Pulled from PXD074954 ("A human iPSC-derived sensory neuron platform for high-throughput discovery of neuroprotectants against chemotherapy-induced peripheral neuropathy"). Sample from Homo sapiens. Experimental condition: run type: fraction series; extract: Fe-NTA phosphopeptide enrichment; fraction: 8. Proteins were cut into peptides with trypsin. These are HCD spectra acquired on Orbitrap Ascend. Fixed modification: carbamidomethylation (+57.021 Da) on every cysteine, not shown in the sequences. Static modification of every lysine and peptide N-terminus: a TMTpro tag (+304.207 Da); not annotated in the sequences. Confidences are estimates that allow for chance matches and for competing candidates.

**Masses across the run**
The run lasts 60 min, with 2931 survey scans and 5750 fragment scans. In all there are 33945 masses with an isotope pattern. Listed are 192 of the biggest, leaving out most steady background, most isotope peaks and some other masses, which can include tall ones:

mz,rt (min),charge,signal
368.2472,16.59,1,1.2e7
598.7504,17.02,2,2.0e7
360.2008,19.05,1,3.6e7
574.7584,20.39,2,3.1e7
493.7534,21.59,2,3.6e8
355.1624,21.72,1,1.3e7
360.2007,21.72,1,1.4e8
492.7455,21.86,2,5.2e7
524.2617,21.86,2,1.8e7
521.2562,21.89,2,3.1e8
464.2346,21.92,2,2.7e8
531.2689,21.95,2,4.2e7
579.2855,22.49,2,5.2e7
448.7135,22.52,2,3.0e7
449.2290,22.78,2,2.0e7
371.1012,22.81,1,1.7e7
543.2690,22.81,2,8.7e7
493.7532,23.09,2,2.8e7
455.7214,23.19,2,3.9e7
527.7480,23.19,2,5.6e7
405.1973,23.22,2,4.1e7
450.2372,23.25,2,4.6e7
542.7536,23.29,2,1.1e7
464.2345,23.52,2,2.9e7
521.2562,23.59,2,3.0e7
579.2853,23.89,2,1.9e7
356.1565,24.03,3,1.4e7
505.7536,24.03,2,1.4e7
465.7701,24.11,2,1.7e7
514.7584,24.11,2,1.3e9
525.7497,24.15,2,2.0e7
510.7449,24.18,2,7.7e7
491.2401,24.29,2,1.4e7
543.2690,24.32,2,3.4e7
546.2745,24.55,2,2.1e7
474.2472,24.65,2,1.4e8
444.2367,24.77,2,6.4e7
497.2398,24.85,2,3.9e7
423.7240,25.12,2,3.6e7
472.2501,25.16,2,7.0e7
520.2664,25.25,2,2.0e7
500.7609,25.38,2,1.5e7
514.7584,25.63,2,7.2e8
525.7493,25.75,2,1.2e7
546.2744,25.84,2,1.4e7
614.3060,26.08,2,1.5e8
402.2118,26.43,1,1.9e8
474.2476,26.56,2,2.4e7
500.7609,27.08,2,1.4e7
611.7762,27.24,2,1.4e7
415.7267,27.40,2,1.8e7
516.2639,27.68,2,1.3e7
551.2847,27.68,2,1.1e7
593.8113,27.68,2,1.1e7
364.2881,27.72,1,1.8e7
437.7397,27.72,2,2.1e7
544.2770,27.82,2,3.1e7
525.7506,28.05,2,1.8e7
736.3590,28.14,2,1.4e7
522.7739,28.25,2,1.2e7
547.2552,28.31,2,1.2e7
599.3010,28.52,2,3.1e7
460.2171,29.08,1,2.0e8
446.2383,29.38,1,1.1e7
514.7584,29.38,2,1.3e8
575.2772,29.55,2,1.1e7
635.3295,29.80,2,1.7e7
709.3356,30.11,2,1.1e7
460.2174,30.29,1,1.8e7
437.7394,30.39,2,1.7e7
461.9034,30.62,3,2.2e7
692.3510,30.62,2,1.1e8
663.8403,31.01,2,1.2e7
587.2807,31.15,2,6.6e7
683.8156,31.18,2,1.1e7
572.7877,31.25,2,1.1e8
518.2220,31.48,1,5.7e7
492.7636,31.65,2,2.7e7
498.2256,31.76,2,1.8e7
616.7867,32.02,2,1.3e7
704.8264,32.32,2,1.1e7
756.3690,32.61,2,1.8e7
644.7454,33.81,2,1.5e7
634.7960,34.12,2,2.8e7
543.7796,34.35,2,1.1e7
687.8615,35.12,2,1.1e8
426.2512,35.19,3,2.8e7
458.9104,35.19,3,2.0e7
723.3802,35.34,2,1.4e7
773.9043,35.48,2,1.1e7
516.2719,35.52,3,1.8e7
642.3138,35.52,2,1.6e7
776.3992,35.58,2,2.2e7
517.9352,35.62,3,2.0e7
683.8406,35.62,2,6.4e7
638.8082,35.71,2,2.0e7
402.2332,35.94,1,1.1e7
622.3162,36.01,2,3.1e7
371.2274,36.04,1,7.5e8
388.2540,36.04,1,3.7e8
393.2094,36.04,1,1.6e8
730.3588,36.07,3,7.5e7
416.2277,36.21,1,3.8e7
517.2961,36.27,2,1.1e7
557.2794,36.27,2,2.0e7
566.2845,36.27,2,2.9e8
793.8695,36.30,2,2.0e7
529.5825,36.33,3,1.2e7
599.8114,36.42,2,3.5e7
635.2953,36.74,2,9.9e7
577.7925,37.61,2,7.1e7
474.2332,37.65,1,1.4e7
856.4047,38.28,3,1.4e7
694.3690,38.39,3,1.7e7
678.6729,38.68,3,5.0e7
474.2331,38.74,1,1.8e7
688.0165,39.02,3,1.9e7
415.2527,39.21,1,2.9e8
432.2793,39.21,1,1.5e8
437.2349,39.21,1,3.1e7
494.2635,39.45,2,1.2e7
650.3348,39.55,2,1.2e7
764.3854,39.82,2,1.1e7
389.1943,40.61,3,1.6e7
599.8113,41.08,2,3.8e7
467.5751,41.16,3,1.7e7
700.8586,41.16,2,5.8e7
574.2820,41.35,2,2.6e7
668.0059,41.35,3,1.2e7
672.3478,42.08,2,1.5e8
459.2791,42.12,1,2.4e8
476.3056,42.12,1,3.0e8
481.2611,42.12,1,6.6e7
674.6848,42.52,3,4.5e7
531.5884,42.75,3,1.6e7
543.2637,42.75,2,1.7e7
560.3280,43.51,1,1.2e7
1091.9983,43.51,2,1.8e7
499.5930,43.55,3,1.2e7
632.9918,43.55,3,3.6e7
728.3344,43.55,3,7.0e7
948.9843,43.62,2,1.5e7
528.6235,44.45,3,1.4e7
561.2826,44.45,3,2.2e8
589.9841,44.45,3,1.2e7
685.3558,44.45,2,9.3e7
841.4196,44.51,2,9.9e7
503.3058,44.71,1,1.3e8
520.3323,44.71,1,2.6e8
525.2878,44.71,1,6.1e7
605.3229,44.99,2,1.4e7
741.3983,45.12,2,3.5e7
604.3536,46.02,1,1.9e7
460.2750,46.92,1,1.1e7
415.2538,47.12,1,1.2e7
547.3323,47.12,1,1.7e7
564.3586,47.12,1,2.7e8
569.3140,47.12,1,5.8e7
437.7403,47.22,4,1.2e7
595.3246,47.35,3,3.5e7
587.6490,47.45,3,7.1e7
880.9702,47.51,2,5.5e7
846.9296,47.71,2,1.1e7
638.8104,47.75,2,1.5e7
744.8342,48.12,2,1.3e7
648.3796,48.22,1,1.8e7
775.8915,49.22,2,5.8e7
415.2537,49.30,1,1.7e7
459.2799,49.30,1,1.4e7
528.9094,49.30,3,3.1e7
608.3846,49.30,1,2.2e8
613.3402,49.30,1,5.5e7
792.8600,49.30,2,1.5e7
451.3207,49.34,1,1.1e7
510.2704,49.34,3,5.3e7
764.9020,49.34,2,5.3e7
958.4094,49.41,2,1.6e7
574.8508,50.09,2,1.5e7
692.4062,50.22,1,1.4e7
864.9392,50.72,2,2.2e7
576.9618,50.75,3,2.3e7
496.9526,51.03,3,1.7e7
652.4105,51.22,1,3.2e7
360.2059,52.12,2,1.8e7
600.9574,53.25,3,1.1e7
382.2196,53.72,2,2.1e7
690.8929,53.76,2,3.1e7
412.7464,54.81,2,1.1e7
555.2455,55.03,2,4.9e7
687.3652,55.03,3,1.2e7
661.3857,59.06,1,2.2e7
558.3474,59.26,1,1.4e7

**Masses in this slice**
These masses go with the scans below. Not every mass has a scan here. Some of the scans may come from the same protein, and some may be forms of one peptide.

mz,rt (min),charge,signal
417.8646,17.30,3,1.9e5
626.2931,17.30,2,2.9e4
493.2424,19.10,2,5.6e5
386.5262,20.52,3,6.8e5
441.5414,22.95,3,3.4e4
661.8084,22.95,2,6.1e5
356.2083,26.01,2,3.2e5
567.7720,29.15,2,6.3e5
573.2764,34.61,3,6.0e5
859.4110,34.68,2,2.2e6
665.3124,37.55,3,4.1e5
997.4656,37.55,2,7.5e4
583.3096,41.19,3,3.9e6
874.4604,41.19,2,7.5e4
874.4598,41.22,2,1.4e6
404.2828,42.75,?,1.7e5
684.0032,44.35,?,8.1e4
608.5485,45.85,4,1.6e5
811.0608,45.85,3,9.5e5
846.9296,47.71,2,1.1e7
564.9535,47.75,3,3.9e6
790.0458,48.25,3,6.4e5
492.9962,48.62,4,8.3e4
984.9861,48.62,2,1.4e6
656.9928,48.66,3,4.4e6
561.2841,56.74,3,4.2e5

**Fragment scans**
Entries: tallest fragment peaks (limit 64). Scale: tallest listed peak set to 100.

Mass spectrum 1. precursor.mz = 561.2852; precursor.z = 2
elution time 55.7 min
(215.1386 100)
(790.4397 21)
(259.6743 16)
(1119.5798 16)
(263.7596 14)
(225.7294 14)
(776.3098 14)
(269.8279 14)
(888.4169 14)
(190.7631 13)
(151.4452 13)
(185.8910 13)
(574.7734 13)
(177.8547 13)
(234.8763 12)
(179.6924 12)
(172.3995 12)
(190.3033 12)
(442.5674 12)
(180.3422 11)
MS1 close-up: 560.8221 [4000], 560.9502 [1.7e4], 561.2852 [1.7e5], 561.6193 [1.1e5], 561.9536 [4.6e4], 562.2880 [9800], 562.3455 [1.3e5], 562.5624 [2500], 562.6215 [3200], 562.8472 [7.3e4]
Ion assignments: none
Peptide matches: no reliable match

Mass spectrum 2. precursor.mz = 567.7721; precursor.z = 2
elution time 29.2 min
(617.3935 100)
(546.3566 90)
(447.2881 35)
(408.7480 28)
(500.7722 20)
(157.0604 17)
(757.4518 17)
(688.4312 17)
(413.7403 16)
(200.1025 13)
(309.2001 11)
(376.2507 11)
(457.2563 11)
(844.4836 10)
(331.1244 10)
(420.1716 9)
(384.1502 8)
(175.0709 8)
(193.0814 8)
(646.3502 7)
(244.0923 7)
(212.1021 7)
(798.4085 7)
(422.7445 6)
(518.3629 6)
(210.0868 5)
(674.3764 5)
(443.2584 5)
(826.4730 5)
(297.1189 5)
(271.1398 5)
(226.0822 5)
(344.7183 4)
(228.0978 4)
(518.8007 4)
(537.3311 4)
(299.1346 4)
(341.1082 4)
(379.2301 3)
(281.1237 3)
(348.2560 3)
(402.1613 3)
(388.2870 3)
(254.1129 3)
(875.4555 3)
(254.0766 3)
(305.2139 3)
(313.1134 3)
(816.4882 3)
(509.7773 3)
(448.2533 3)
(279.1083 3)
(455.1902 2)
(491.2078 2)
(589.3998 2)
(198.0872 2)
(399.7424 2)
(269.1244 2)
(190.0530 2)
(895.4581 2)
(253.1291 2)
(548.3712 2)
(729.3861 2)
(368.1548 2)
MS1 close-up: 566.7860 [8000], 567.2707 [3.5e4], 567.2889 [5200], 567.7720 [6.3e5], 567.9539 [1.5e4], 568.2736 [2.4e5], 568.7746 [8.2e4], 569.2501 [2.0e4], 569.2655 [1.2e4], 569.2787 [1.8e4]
Ion assignments:
- 175.0709: y2-18
- 193.0814: y2
- 305.2139: tag ion
- 348.2560: a1
- 376.2507: b1
- 420.1716: y5-98
- 447.2881: b2
- 491.2078: y6-98
- 518.3629: a3
- 546.3566: b3
- 589.3998: a4
- 617.3935: b4
- 688.4312: b5
- 757.4518: b6-98
- 844.4836: b7-98
Peptide matches:
1) AAVAAS[Phospho]SSS | 85%
2) AAVAASSSS[Phospho] | 5%
3) AAVAASS[Phospho]SS | 5%
The doubt is over which residue is modified.

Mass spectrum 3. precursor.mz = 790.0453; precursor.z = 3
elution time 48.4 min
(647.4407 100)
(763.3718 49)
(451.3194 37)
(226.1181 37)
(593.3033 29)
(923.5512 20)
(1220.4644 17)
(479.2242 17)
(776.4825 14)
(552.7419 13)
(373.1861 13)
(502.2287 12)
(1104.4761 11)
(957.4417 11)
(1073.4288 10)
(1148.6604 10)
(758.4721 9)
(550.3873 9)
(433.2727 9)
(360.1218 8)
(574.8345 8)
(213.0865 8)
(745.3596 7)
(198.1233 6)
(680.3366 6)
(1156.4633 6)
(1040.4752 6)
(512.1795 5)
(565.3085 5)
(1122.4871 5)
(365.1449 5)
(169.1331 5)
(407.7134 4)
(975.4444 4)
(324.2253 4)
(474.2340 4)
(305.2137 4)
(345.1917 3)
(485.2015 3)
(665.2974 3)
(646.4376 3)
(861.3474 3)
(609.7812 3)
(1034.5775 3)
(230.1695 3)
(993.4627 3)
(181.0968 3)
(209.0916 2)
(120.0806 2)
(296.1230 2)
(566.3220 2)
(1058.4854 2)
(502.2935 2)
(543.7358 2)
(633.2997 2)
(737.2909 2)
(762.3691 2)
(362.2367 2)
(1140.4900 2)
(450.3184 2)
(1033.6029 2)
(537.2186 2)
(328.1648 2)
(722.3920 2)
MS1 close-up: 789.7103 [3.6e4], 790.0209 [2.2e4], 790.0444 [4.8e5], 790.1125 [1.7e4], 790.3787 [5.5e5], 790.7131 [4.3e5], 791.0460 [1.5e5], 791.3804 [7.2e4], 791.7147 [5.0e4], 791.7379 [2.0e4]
Ion assignments:
- 120.0806: F immonium
- 198.1233: PQ-28 internal
- 213.0865: PD internal
- 226.1181: PQ internal
- 305.2137: tag ion
- 324.2253: y3(2+)
- 360.1218: PDM[Oxidation] internal
- 362.2367: b1
- 373.1861: PQF internal
- 433.2727: b2
- 451.3194: y1
- 502.2287: PQFE internal
- 550.3873: y2
- 565.3085: a3
- 566.3220: y7-17(2+)
- 574.8345: y7(2+)
- 593.3033: b3
- 647.4407: y3
- 680.3366: b4
- 758.4721: y4-18
- 763.3718: b5-98
- 776.4825: y4
- 861.3474: b5
- 923.5512: y5
- 975.4444: b7-98
- 1033.6029: y6-18
- 1034.5775: y6-17
- 1073.4288: b7
- 1122.4871: b8-98
- 1148.6604: y7
- 1156.4633: b8-64
- 1220.4644: b8
Peptide matches:
1) GACST[Phospho]PDM[Oxidation]PQFEPVK | 98%

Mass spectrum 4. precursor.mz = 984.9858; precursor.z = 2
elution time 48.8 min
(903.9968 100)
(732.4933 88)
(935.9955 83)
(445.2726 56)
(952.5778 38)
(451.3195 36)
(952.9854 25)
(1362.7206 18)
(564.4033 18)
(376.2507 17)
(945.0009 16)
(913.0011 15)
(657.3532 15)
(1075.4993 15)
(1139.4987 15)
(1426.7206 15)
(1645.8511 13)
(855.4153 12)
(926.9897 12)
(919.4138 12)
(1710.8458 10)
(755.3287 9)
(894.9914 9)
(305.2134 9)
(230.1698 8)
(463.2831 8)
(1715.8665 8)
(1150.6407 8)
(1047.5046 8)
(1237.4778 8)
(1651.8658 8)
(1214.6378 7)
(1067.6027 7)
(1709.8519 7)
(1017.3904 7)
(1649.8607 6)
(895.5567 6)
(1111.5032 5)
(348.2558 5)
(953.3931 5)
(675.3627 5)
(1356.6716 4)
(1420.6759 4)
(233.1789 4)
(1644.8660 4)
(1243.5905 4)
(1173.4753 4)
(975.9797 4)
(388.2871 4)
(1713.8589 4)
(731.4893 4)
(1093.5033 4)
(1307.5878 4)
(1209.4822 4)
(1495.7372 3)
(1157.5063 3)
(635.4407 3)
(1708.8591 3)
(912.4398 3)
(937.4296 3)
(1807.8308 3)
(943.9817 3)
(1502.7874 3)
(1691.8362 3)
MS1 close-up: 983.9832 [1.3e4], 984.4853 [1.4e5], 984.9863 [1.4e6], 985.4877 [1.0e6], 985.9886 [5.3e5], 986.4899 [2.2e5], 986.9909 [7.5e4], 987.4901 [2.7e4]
Ion assignments:
- 305.2134: tag ion
- 348.2558: a1
- 376.2507: b1
- 445.2726: b2-98
- 451.3195: y1
- 564.4033: y2
- 635.4407: y3
- 657.3532: b4-98
- 732.4933: y4
- 755.3287: b4
- 895.5567: y5
- 919.4138: b6-98
- 935.9955: prec-98(2+)
- 952.5778: y6
- 952.9854: prec-64(2+)
- 953.3931: b6-64
- 975.9797: prec-18(2+)
- 1017.3904: b6
- 1067.6027: y7
- 1139.4987: b8-98
- 1150.6407: y8-64
- 1173.4753: b8-64
- 1209.4822: a8
- 1214.6378: y8
- 1237.4778: b8
- 1307.5878: b10-98
- 1362.7206: y10-64
- 1420.6759: b11-98
- 1426.7206: y10
- 1495.7372: y11-98
Peptide matches:
1) AS[Phospho]PDM[Oxidation]DGYPALK | 99%

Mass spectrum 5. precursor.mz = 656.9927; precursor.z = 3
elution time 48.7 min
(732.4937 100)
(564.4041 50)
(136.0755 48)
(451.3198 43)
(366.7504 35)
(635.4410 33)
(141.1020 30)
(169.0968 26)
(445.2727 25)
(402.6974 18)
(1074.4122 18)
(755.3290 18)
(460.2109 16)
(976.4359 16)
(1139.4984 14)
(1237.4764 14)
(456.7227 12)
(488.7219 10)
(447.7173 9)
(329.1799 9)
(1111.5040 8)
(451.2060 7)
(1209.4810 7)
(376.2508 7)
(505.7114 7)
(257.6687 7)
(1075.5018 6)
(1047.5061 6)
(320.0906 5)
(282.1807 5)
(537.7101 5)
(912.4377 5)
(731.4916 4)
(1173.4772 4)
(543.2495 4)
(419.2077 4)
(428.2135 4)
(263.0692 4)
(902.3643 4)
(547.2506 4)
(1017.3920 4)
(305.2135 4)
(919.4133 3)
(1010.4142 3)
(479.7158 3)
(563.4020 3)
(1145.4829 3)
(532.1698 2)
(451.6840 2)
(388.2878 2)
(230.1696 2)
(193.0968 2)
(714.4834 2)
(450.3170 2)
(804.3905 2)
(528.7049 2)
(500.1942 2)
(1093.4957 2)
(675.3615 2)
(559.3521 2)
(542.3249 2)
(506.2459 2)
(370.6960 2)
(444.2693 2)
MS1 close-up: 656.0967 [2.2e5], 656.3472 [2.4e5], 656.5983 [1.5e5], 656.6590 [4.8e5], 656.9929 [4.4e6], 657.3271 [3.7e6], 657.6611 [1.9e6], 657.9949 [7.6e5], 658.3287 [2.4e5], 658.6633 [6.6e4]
Same neutral mass as scan 4, in a different charge state and at about the same time. The peaks in common include that scan's b1, b4, b6, b8, y1, y2, y3 and y4.
Ion assignments:
- 136.0755: Y immonium
- 141.1020: PA-28 internal
- 169.0968: PA internal
- 263.0692: DM[Oxidation] internal
- 282.1807: PAL internal
- 305.2135: tag ion
- 320.0906: M[Oxidation]DG internal
- 366.7504: y4(2+)
- 376.2508: b1
- 445.2727: b2-98
- 451.3198: y1
- 532.1698: PDM[Oxidation]DG internal
- 542.3249: b3-98
- 543.2495: b2
- 564.4041: y2
- 635.4410: y3
- 714.4834: y4-18
- 732.4937: y4
- 755.3290: b4
- 804.3905: b5-98
- 902.3643: b5
- 919.4133: b6-98
- 976.4359: b7-98
- 1010.4142: b7-64
- 1017.3920: b6
- 1074.4122: b7
- 1139.4984: b8-98
- 1173.4772: b8-64
- 1209.4810: a8
- 1237.4764: b8
Peptide matches:
1) AS[Phospho]PDM[Oxidation]DGYPALK | 99%

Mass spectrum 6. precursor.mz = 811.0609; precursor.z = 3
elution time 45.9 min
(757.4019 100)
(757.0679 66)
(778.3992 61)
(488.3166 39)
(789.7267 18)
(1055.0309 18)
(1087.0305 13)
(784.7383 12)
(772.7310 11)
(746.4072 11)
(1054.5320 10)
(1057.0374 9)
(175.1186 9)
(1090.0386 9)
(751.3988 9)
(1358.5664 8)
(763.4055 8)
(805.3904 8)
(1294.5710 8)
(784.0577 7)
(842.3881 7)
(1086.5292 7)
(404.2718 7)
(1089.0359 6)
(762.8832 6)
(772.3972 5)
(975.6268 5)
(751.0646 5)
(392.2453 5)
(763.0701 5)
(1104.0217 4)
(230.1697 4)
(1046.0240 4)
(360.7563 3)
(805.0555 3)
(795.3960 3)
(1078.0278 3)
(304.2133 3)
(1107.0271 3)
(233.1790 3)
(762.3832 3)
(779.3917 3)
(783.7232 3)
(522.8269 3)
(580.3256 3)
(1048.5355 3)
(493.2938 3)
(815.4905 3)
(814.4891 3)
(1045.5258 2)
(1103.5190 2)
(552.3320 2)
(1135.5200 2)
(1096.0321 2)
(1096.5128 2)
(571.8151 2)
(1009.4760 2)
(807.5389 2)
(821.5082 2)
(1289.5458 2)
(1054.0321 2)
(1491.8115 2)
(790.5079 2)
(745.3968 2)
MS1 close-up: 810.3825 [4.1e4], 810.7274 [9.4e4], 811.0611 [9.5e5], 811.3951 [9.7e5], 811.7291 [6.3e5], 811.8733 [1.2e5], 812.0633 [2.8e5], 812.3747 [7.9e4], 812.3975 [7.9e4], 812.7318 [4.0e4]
Ion assignments:
- 175.1186: y1
- 304.2133: y2(2+)
- 360.7563: y3(2+)
- 392.2453: b1
- 404.2718: y4(2+)
- 488.3166: y6(2+)
- 493.2938: b2
- 522.8269: y7-98(2+)
- 552.3320: a3
- 571.8151: y7(2+)
- 580.3256: b3
- 746.4072: y12-98(2+)
- 778.3992: prec-98(3+)
- 789.7267: prec-64(3+)
- 790.5079: y4-17
- 795.3960: y12(2+)
- 805.0555: prec-18(3+)
- 805.3904: prec-17(3+)
- 807.5389: y4
- 842.3881: b5
- 975.6268: y6
- 1009.4760: b8-64
- 1096.5128: b9-64
- 1289.5458: b10
- 1358.5664: b11-98
- 1491.8115: y12-98
Peptide matches:
1) STSM[Oxidation]DSGSSES[Phospho]PASLKR | 99%

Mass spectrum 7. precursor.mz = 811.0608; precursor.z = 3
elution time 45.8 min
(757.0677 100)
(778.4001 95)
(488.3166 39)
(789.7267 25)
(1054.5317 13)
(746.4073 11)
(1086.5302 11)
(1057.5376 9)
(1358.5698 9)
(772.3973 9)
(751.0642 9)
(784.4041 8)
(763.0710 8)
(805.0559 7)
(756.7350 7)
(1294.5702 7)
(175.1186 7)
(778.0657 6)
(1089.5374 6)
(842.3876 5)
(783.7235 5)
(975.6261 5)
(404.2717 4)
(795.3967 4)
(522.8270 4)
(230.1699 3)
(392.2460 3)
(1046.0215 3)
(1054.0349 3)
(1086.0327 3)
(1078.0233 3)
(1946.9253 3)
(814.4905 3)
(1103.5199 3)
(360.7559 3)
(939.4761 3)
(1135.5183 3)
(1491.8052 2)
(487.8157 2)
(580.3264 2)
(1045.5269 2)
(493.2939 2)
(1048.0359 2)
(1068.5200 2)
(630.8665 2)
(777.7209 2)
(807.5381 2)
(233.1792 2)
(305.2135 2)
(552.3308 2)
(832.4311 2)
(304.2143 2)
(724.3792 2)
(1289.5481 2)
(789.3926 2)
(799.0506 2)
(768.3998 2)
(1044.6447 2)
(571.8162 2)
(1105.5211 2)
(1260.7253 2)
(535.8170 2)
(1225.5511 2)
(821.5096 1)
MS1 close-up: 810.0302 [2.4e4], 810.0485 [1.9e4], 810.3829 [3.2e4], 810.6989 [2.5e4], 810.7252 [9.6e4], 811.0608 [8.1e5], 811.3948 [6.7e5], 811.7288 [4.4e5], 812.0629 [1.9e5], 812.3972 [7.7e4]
Same precursor as scan 6 and at about the same time. The peaks in common include that scan's y2(2+), y3(2+), y4, y4(2+), y6, y6(2+), y7(2+) and y12(2+).
Ion assignments:
- 175.1186: y1
- 304.2143: y2(2+)
- 305.2135: tag ion
- 360.7559: y3(2+)
- 392.2460: b1
- 404.2717: y4(2+)
- 488.3166: y6(2+)
- 493.2939: b2
- 522.8270: y7-98(2+)
- 552.3308: a3
- 571.8162: y7(2+)
- 580.3264: b3
- 630.8665: y9-98(2+)
- 746.4073: y12-98(2+)
- 778.4001: prec-98(3+)
- 789.7267: prec-64(3+)
- 795.3967: y12(2+)
- 805.0559: prec-18(3+)
- 807.5381: y4
- 842.3876: b5
- 975.6261: y6
- 1044.6447: y7-98
- 1225.5511: b10-64
- 1260.7253: y9-98
- 1289.5481: b10
- 1358.5698: b11-98
- 1491.8052: y12-98
Peptide matches:
1) STSM[Oxidation]DSGSSES[Phospho]PASLKR | 99%

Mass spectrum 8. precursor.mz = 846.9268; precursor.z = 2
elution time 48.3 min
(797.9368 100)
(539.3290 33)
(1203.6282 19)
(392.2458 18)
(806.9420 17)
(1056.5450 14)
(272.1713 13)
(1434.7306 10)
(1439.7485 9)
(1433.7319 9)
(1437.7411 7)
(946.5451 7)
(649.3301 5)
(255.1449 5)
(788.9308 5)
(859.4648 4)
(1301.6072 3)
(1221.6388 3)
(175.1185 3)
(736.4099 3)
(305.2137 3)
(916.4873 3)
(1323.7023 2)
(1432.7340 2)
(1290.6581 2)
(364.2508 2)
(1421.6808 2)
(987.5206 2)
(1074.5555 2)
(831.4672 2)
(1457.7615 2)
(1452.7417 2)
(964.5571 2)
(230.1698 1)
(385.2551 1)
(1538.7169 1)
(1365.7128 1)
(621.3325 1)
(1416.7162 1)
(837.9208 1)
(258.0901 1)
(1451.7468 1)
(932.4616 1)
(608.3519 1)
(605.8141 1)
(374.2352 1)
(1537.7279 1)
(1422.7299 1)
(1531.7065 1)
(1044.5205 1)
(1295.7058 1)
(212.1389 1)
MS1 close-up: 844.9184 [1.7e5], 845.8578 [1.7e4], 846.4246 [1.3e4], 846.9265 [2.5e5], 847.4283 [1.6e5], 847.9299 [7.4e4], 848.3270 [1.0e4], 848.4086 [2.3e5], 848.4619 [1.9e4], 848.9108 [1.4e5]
Ion assignments:
- 175.1185: y1
- 255.1449: y2-17
- 258.0901: PC internal
- 272.1713: y2
- 305.2137: tag ion
- 364.2508: a1
- 385.2551: y3
- 392.2458: b1
- 539.3290: y5
- 608.3519: y6-98
- 621.3325: a3
- 649.3301: b3
- 736.4099: y8-98
- 797.9368: prec-98(2+)
- 831.4672: a5
- 837.9208: prec-18(2+)
- 859.4648: b5
- 916.4873: b6
- 946.5451: y10-98
- 987.5206: b7
- 1044.5205: y10
- 1056.5450: b8-98
- 1203.6282: y12-98
- 1301.6072: y12
- 1323.7023: b11-98
- 1421.6808: b11
Peptide matches:
1) SPCPLGAS[Phospho]PGLPR | 99%

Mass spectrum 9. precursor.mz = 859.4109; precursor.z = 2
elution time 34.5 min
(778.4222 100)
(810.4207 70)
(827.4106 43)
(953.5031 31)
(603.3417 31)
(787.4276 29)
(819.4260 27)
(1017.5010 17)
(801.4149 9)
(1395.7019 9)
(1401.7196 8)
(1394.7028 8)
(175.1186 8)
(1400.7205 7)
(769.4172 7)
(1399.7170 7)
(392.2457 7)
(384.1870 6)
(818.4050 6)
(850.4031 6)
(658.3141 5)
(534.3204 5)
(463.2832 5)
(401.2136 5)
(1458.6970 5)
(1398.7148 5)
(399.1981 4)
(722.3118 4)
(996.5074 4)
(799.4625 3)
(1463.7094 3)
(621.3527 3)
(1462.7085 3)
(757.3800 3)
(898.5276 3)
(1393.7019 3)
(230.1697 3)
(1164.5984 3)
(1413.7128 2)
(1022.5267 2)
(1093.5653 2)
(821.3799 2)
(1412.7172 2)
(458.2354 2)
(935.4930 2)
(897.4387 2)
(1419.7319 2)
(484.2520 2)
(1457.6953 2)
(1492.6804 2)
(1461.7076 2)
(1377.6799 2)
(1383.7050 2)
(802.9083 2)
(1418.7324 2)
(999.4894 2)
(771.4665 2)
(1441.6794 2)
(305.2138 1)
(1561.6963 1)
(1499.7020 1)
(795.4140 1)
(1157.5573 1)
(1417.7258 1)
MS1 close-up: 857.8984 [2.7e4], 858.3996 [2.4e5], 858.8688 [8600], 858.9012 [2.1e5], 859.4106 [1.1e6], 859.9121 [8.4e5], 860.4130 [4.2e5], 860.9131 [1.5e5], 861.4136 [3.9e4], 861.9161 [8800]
Ion assignments:
- 175.1186: y1
- 305.2138: tag ion
- 384.1870: y3-17
- 392.2457: b1
- 401.2136: y3
- 463.2832: b2
- 484.2520: y4-64
- 534.3204: b3
- 603.3417: b4-98
- 658.3141: y6-64
- 722.3118: y6
- 757.3800: y7-64
- 799.4625: b6-98
- 810.4207: prec-98(2+)
- 821.3799: y7
- 827.4106: prec-64(2+)
- 850.4031: prec-18(2+)
- 897.4387: b6
- 898.5276: b7-98
- 953.5031: y9-64
- 996.5074: b7
- 999.4894: y9-18
- 1017.5010: y9
- 1157.5573: y11-98
Peptide matches:
1) SAAS[Phospho]PVVSSM[Oxidation]PER | 99%

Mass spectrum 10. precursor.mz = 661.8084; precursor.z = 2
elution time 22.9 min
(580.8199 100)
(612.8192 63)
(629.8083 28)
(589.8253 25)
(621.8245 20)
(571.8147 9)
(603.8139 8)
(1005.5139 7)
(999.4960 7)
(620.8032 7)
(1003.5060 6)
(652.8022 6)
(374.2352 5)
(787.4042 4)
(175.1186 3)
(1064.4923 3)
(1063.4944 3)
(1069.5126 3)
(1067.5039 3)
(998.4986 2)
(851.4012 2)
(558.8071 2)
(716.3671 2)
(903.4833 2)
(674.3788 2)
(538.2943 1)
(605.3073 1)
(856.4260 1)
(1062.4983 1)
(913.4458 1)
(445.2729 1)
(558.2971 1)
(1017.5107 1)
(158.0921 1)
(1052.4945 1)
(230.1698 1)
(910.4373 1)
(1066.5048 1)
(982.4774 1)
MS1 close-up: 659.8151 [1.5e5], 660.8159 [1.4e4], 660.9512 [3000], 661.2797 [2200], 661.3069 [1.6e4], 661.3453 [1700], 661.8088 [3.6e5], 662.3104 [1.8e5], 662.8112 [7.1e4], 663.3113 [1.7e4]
Ion assignments:
- 158.0921: y1-17
- 175.1186: y1
- 445.2729: b2-98
- 558.2971: y5-64
- 612.8192: prec-98(2+)
- 629.8083: prec-64(2+)
- 652.8022: prec-18(2+)
- 674.3788: b5-98
- 716.3671: y7-64
- 787.4042: y8-64
- 851.4012: y8
- 903.4833: b7-98
Peptide matches:
1) S[Phospho]AGTATQM[Oxidation]R | 98%

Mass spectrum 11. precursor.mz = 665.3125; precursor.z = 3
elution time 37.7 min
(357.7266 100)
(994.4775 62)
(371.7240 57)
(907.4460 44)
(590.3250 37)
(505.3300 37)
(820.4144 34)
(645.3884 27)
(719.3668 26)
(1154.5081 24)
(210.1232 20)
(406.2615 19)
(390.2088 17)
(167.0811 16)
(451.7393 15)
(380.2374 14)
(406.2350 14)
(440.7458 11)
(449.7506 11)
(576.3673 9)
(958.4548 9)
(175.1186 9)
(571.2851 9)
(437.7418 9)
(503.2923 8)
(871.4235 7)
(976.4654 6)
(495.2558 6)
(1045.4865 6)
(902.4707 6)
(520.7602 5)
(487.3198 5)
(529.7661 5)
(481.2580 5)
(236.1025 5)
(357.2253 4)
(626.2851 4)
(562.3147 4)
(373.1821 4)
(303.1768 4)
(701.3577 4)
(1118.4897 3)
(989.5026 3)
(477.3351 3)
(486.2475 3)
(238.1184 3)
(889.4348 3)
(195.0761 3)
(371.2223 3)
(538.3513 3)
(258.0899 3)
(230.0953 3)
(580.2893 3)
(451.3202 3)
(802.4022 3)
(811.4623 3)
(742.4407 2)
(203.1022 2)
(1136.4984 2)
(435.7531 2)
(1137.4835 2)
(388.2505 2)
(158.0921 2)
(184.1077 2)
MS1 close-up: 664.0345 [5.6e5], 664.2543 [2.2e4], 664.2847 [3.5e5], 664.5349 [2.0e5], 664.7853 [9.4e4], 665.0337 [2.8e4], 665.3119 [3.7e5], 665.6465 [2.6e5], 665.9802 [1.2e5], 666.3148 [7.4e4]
Ion assignments:
- 158.0921: y1-17
- 175.1186: y1
- 230.0953: PC-28 internal
- 258.0899: PC internal
- 303.1768: y2
- 373.1821: y3-17
- 390.2088: y3
- 406.2615: b1
- 477.3351: a2
- 487.3198: b2-18
- 503.2923: y4
- 505.3300: b2
- 576.3673: b3
- 590.3250: y5
- 626.2851: y11(2+)
- 645.3884: b4-98
- 701.3577: y6-18
- 719.3668: y6
- 742.4407: b5-98
- 802.4022: y7-18
- 820.4144: y7
- 889.4348: y8-18
- 902.4707: b6-98
- 907.4460: y8
- 976.4654: y9-18
- 989.5026: b7-98
- 994.4775: y9
- 1136.4984: y10-18
- 1137.4835: y10-17
- 1154.5081: y10
Peptide matches:
1) TVAS[Phospho]PCSSTESLSQR | 99%

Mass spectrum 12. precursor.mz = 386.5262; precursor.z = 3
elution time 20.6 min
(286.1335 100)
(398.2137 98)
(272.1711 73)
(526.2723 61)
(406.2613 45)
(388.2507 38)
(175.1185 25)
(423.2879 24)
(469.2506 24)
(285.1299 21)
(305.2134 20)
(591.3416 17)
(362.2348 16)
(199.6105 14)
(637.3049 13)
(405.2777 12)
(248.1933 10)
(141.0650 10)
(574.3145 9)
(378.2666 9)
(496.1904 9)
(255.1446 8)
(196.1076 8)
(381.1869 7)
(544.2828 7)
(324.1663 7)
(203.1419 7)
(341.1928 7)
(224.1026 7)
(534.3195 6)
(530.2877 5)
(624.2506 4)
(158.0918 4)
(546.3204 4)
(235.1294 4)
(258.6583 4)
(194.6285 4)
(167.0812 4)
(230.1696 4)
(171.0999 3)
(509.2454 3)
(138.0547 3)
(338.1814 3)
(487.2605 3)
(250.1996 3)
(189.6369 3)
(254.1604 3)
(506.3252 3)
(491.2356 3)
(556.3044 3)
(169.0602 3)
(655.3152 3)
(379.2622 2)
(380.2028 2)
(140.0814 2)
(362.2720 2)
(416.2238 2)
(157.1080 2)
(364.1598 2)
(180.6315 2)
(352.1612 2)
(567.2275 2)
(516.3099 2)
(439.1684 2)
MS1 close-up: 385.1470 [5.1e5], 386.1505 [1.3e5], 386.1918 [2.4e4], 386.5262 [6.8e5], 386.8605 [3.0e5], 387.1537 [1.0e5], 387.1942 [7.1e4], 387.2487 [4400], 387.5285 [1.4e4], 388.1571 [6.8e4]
Ion assignments:
- 157.1080: y1-18
- 158.0918: y1-17
- 171.0999: y3-98(2+)
- 175.1185: y1
- 199.6105: y4-98(2+)
- 235.1294: y5-98(2+)
- 254.1604: y2-18
- 255.1446: y2-17
- 272.1711: y2
- 305.2134: tag ion
- 341.1928: y3-98
- 378.2666: a1
- 398.2137: y4-98
- 406.2613: b1
- 439.1684: y3
- 469.2506: y5-98
- 496.1904: y4
- 506.3252: a2
- 516.3099: b2-18
- 526.2723: y6-98
- 534.3195: b2
- 567.2275: y5
- 574.3145: b3-17
- 591.3416: b3
- 624.2506: y6
Peptide matches:
1) TQGAGS[Phospho]PR | 99%

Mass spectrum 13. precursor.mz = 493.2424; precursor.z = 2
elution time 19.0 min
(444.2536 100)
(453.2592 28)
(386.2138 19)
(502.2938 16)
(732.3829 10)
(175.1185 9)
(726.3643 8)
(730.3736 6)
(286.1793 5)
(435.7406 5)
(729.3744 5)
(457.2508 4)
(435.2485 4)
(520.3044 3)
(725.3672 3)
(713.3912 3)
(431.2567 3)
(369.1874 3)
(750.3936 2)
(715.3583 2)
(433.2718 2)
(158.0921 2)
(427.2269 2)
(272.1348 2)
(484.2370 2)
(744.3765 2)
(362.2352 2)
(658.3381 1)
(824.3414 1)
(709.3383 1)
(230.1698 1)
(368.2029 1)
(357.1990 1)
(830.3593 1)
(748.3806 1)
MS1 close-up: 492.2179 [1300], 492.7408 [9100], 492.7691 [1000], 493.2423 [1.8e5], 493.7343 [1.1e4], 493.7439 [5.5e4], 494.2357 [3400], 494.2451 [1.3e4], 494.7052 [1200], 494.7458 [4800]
Ion assignments:
- 158.0921: y1-17
- 175.1185: y1
- 272.1348: y3-17
- 368.2029: y4-18
- 369.1874: y4-17
- 386.2138: y4
- 433.2718: b2
- 444.2536: prec-98(2+)
- 484.2370: prec-18(2+)
- 502.2938: b3-98
- 713.3912: b6-98
Peptide matches:
1) AGS[Phospho]PGGR | 60%

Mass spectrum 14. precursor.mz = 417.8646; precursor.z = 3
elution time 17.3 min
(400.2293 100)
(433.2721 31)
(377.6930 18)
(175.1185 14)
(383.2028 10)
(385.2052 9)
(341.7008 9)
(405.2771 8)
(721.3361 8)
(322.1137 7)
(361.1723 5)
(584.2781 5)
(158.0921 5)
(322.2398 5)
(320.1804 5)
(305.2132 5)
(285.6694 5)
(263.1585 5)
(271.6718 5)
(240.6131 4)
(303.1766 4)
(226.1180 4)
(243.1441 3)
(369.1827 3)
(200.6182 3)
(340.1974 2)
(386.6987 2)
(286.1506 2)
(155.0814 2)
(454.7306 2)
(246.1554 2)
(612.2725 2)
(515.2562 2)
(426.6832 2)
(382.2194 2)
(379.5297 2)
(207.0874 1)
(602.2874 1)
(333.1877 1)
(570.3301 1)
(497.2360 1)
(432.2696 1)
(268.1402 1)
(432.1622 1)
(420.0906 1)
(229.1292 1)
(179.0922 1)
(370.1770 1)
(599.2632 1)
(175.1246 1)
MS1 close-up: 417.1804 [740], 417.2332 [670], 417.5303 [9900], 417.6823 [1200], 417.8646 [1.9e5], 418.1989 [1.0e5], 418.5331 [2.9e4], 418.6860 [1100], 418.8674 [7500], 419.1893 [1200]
Ion assignments:
- 155.0814: PG internal
- 158.0921: y1-17
- 175.1185: y1
- 200.6182: y4(2+)
- 226.1180: PGA internal
- 229.1292: y2-17
- 246.1554: y2
- 285.6694: b2(2+)
- 286.1506: y3-17
- 303.1766: y3
- 305.2132: tag ion
- 320.1804: b3-98(2+)
- 361.1723: y7-98(2+)
- 377.6930: b4-98(2+)
- 382.2194: y4-18
- 383.2028: y4-17
- 385.2052: prec-98(3+)
- 400.2293: y4
- 405.2771: a1
- 420.0906: HS[Phospho]D internal
- 426.6832: b4(2+)
- 433.2721: b1
- 454.7306: b6-98(2+)
- 515.2562: y5
- 570.3301: b2
- 584.2781: y6-98
- 721.3361: y7-98
Peptide matches:
1) QHS[Phospho]DPGAR | 99%

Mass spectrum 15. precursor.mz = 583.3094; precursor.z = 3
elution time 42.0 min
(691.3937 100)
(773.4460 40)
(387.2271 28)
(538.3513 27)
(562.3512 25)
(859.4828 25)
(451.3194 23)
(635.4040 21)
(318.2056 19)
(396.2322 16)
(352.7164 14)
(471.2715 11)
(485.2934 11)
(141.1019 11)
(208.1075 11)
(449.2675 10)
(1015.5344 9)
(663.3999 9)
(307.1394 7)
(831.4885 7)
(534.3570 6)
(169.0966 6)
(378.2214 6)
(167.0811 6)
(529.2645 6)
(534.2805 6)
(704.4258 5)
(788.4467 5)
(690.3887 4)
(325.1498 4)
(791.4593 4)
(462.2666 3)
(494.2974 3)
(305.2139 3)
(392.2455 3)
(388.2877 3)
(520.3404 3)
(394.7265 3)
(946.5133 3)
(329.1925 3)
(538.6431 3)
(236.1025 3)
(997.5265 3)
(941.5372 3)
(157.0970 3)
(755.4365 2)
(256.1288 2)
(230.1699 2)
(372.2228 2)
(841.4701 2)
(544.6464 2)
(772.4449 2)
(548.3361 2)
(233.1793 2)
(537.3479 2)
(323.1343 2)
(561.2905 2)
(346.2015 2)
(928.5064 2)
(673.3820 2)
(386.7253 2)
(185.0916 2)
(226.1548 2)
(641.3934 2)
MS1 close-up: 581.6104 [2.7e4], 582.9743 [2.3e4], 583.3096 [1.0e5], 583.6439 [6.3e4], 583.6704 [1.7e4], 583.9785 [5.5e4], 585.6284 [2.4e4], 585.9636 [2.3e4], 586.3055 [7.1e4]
Ion assignments:
- 141.1019: PA-28 internal
- 157.0970: PS-28 internal
- 167.0811: PS-18 internal
- 169.0966: PA internal
- 185.0916: PS internal
- 256.1288: PAS internal
- 305.2139: tag ion
- 318.2056: y3(2+)
- 352.7164: y4-98(2+)
- 392.2455: b1
- 396.2322: y5-98(2+)
- 449.2675: b2
- 451.3194: y1
- 520.3404: y2-18
- 529.2645: y7(2+)
- 534.3570: a3
- 538.3513: y2
- 562.3512: b3
- 635.4040: y3
- 663.3999: a4
- 673.3820: b4-18
- 691.3937: b4
- 704.4258: y4-98
- 788.4467: b5
- 791.4593: y5-98
- 831.4885: a6
- 841.4701: b6-18
- 859.4828: b6
- 928.5064: b7-18
- 946.5133: b7
- 1015.5344: b8-98
Peptide matches:
1) SGLEPASS[Phospho]PSK | 99%

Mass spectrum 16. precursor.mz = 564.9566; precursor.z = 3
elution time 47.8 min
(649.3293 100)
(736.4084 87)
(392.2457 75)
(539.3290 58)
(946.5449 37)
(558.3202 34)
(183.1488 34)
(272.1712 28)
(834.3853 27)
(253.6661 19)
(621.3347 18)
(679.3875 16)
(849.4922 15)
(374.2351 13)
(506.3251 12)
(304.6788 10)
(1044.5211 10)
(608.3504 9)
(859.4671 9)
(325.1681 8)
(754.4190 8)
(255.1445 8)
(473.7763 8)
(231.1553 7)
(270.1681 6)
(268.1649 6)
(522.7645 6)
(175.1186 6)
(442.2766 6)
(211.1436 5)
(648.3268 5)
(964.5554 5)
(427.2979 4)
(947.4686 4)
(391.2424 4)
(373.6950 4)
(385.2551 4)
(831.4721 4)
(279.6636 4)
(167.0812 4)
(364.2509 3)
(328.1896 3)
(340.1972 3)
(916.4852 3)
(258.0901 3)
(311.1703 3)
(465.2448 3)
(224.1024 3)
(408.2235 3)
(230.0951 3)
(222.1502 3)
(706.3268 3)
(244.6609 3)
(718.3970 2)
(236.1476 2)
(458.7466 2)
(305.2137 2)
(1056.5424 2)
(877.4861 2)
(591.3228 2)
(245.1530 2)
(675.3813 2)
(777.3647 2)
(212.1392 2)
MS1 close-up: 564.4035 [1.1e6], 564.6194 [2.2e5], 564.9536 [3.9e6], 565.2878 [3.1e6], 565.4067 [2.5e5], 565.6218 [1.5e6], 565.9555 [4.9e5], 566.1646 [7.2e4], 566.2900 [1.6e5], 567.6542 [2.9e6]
The same neutral mass as scan 8, at another charge. Shared peaks include that scan's b3, b5, b6, y1, y2, y3, y5 and y10.
Ion assignments:
- 175.1186: y1
- 183.1488: PL-28 internal
- 211.1436: PL internal
- 230.0951: PC-28 internal
- 255.1445: y2-17
- 258.0901: PC internal
- 268.1649: PLG internal
- 270.1681: y5(2+)
- 272.1712: y2
- 304.6788: y6-98(2+)
- 305.2137: tag ion
- 340.1972: y7-98(2+)
- 364.2509: a1
- 385.2551: y3
- 392.2457: b1
- 442.2766: y4
- 473.7763: y10-98(2+)
- 522.7645: y10(2+)
- 539.3290: y5
- 608.3504: y6-98
- 621.3347: a3
- 649.3293: b3
- 679.3875: y7-98
- 706.3268: y6
- 736.4084: y8-98
- 777.3647: y7
- 831.4721: a5
- 834.3853: y8
- 849.4922: y9-98
- 859.4671: b5
- 916.4852: b6
- 946.5449: y10-98
- 947.4686: y9
- 1044.5211: y10
- 1056.5424: b8-98
Peptide matches:
1) SPCPLGAS[Phospho]PGLPR | 90%

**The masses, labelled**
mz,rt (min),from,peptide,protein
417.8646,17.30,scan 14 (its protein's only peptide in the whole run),QHS[Phospho]DPGAR,CBARP (rests on one peptide)
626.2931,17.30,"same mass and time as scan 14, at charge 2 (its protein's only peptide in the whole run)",QHS[Phospho]DPGAR,CBARP (rests on one peptide)
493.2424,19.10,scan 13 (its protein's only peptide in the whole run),AGS[Phospho]PGGR (uncertain),"MAPK8IP2 (or a close relative), if the peptide is right (rests on one peptide)"
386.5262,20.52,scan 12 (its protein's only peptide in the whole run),TQGAGS[Phospho]PR,DTNA (or a close relative) (rests on one peptide)
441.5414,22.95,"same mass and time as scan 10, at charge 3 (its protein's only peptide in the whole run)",S[Phospho]AGTATQM[Oxidation]R,BAD (rests on one peptide)
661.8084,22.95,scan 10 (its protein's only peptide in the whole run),S[Phospho]AGTATQM[Oxidation]R,BAD (rests on one peptide)
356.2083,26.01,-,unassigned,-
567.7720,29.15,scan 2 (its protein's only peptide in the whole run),AAVAAS[Phospho]SSS (site uncertain),RPL37 (rests on one peptide)
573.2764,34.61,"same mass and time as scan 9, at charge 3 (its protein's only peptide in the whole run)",SAAS[Phospho]PVVSSM[Oxidation]PER,SON (rests on one peptide)
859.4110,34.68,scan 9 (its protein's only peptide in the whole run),SAAS[Phospho]PVVSSM[Oxidation]PER,SON (rests on one peptide)
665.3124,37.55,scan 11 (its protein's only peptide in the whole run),TVAS[Phospho]PCSSTESLSQR,ZBTB18 (rests on one peptide)
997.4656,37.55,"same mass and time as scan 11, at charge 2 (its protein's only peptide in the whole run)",TVAS[Phospho]PCSSTESLSQR,ZBTB18 (rests on one peptide)
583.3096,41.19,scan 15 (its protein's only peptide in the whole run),SGLEPASS[Phospho]PSK,NCOR2 (rests on one peptide)
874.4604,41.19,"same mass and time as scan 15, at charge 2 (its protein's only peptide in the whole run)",SGLEPASS[Phospho]PSK,NCOR2 (rests on one peptide)
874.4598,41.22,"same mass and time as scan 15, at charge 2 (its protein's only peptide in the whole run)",SGLEPASS[Phospho]PSK,NCOR2 (rests on one peptide)
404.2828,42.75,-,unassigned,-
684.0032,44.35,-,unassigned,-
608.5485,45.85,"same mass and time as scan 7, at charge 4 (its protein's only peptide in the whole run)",STSM[Oxidation]DSGSSES[Phospho]PASLKR,ITSN1 (rests on one peptide)
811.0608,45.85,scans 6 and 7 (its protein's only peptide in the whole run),STSM[Oxidation]DSGSSES[Phospho]PASLKR,ITSN1 (rests on one peptide)
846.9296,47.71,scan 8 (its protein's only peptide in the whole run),SPCPLGAS[Phospho]PGLPR,IGDCC4 (rests on one peptide)
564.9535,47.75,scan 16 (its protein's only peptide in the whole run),SPCPLGAS[Phospho]PGLPR,IGDCC4 (rests on one peptide)
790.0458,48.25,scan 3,GACST[Phospho]PDM[Oxidation]PQFEPVK,EPB41L1
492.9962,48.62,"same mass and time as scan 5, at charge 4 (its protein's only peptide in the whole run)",AS[Phospho]PDM[Oxidation]DGYPALK,WWC1 (rests on one peptide)
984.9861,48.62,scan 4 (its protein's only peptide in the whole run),AS[Phospho]PDM[Oxidation]DGYPALK,WWC1 (rests on one peptide)
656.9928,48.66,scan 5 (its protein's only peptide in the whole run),AS[Phospho]PDM[Oxidation]DGYPALK,WWC1 (rests on one peptide)
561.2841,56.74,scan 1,unassigned,-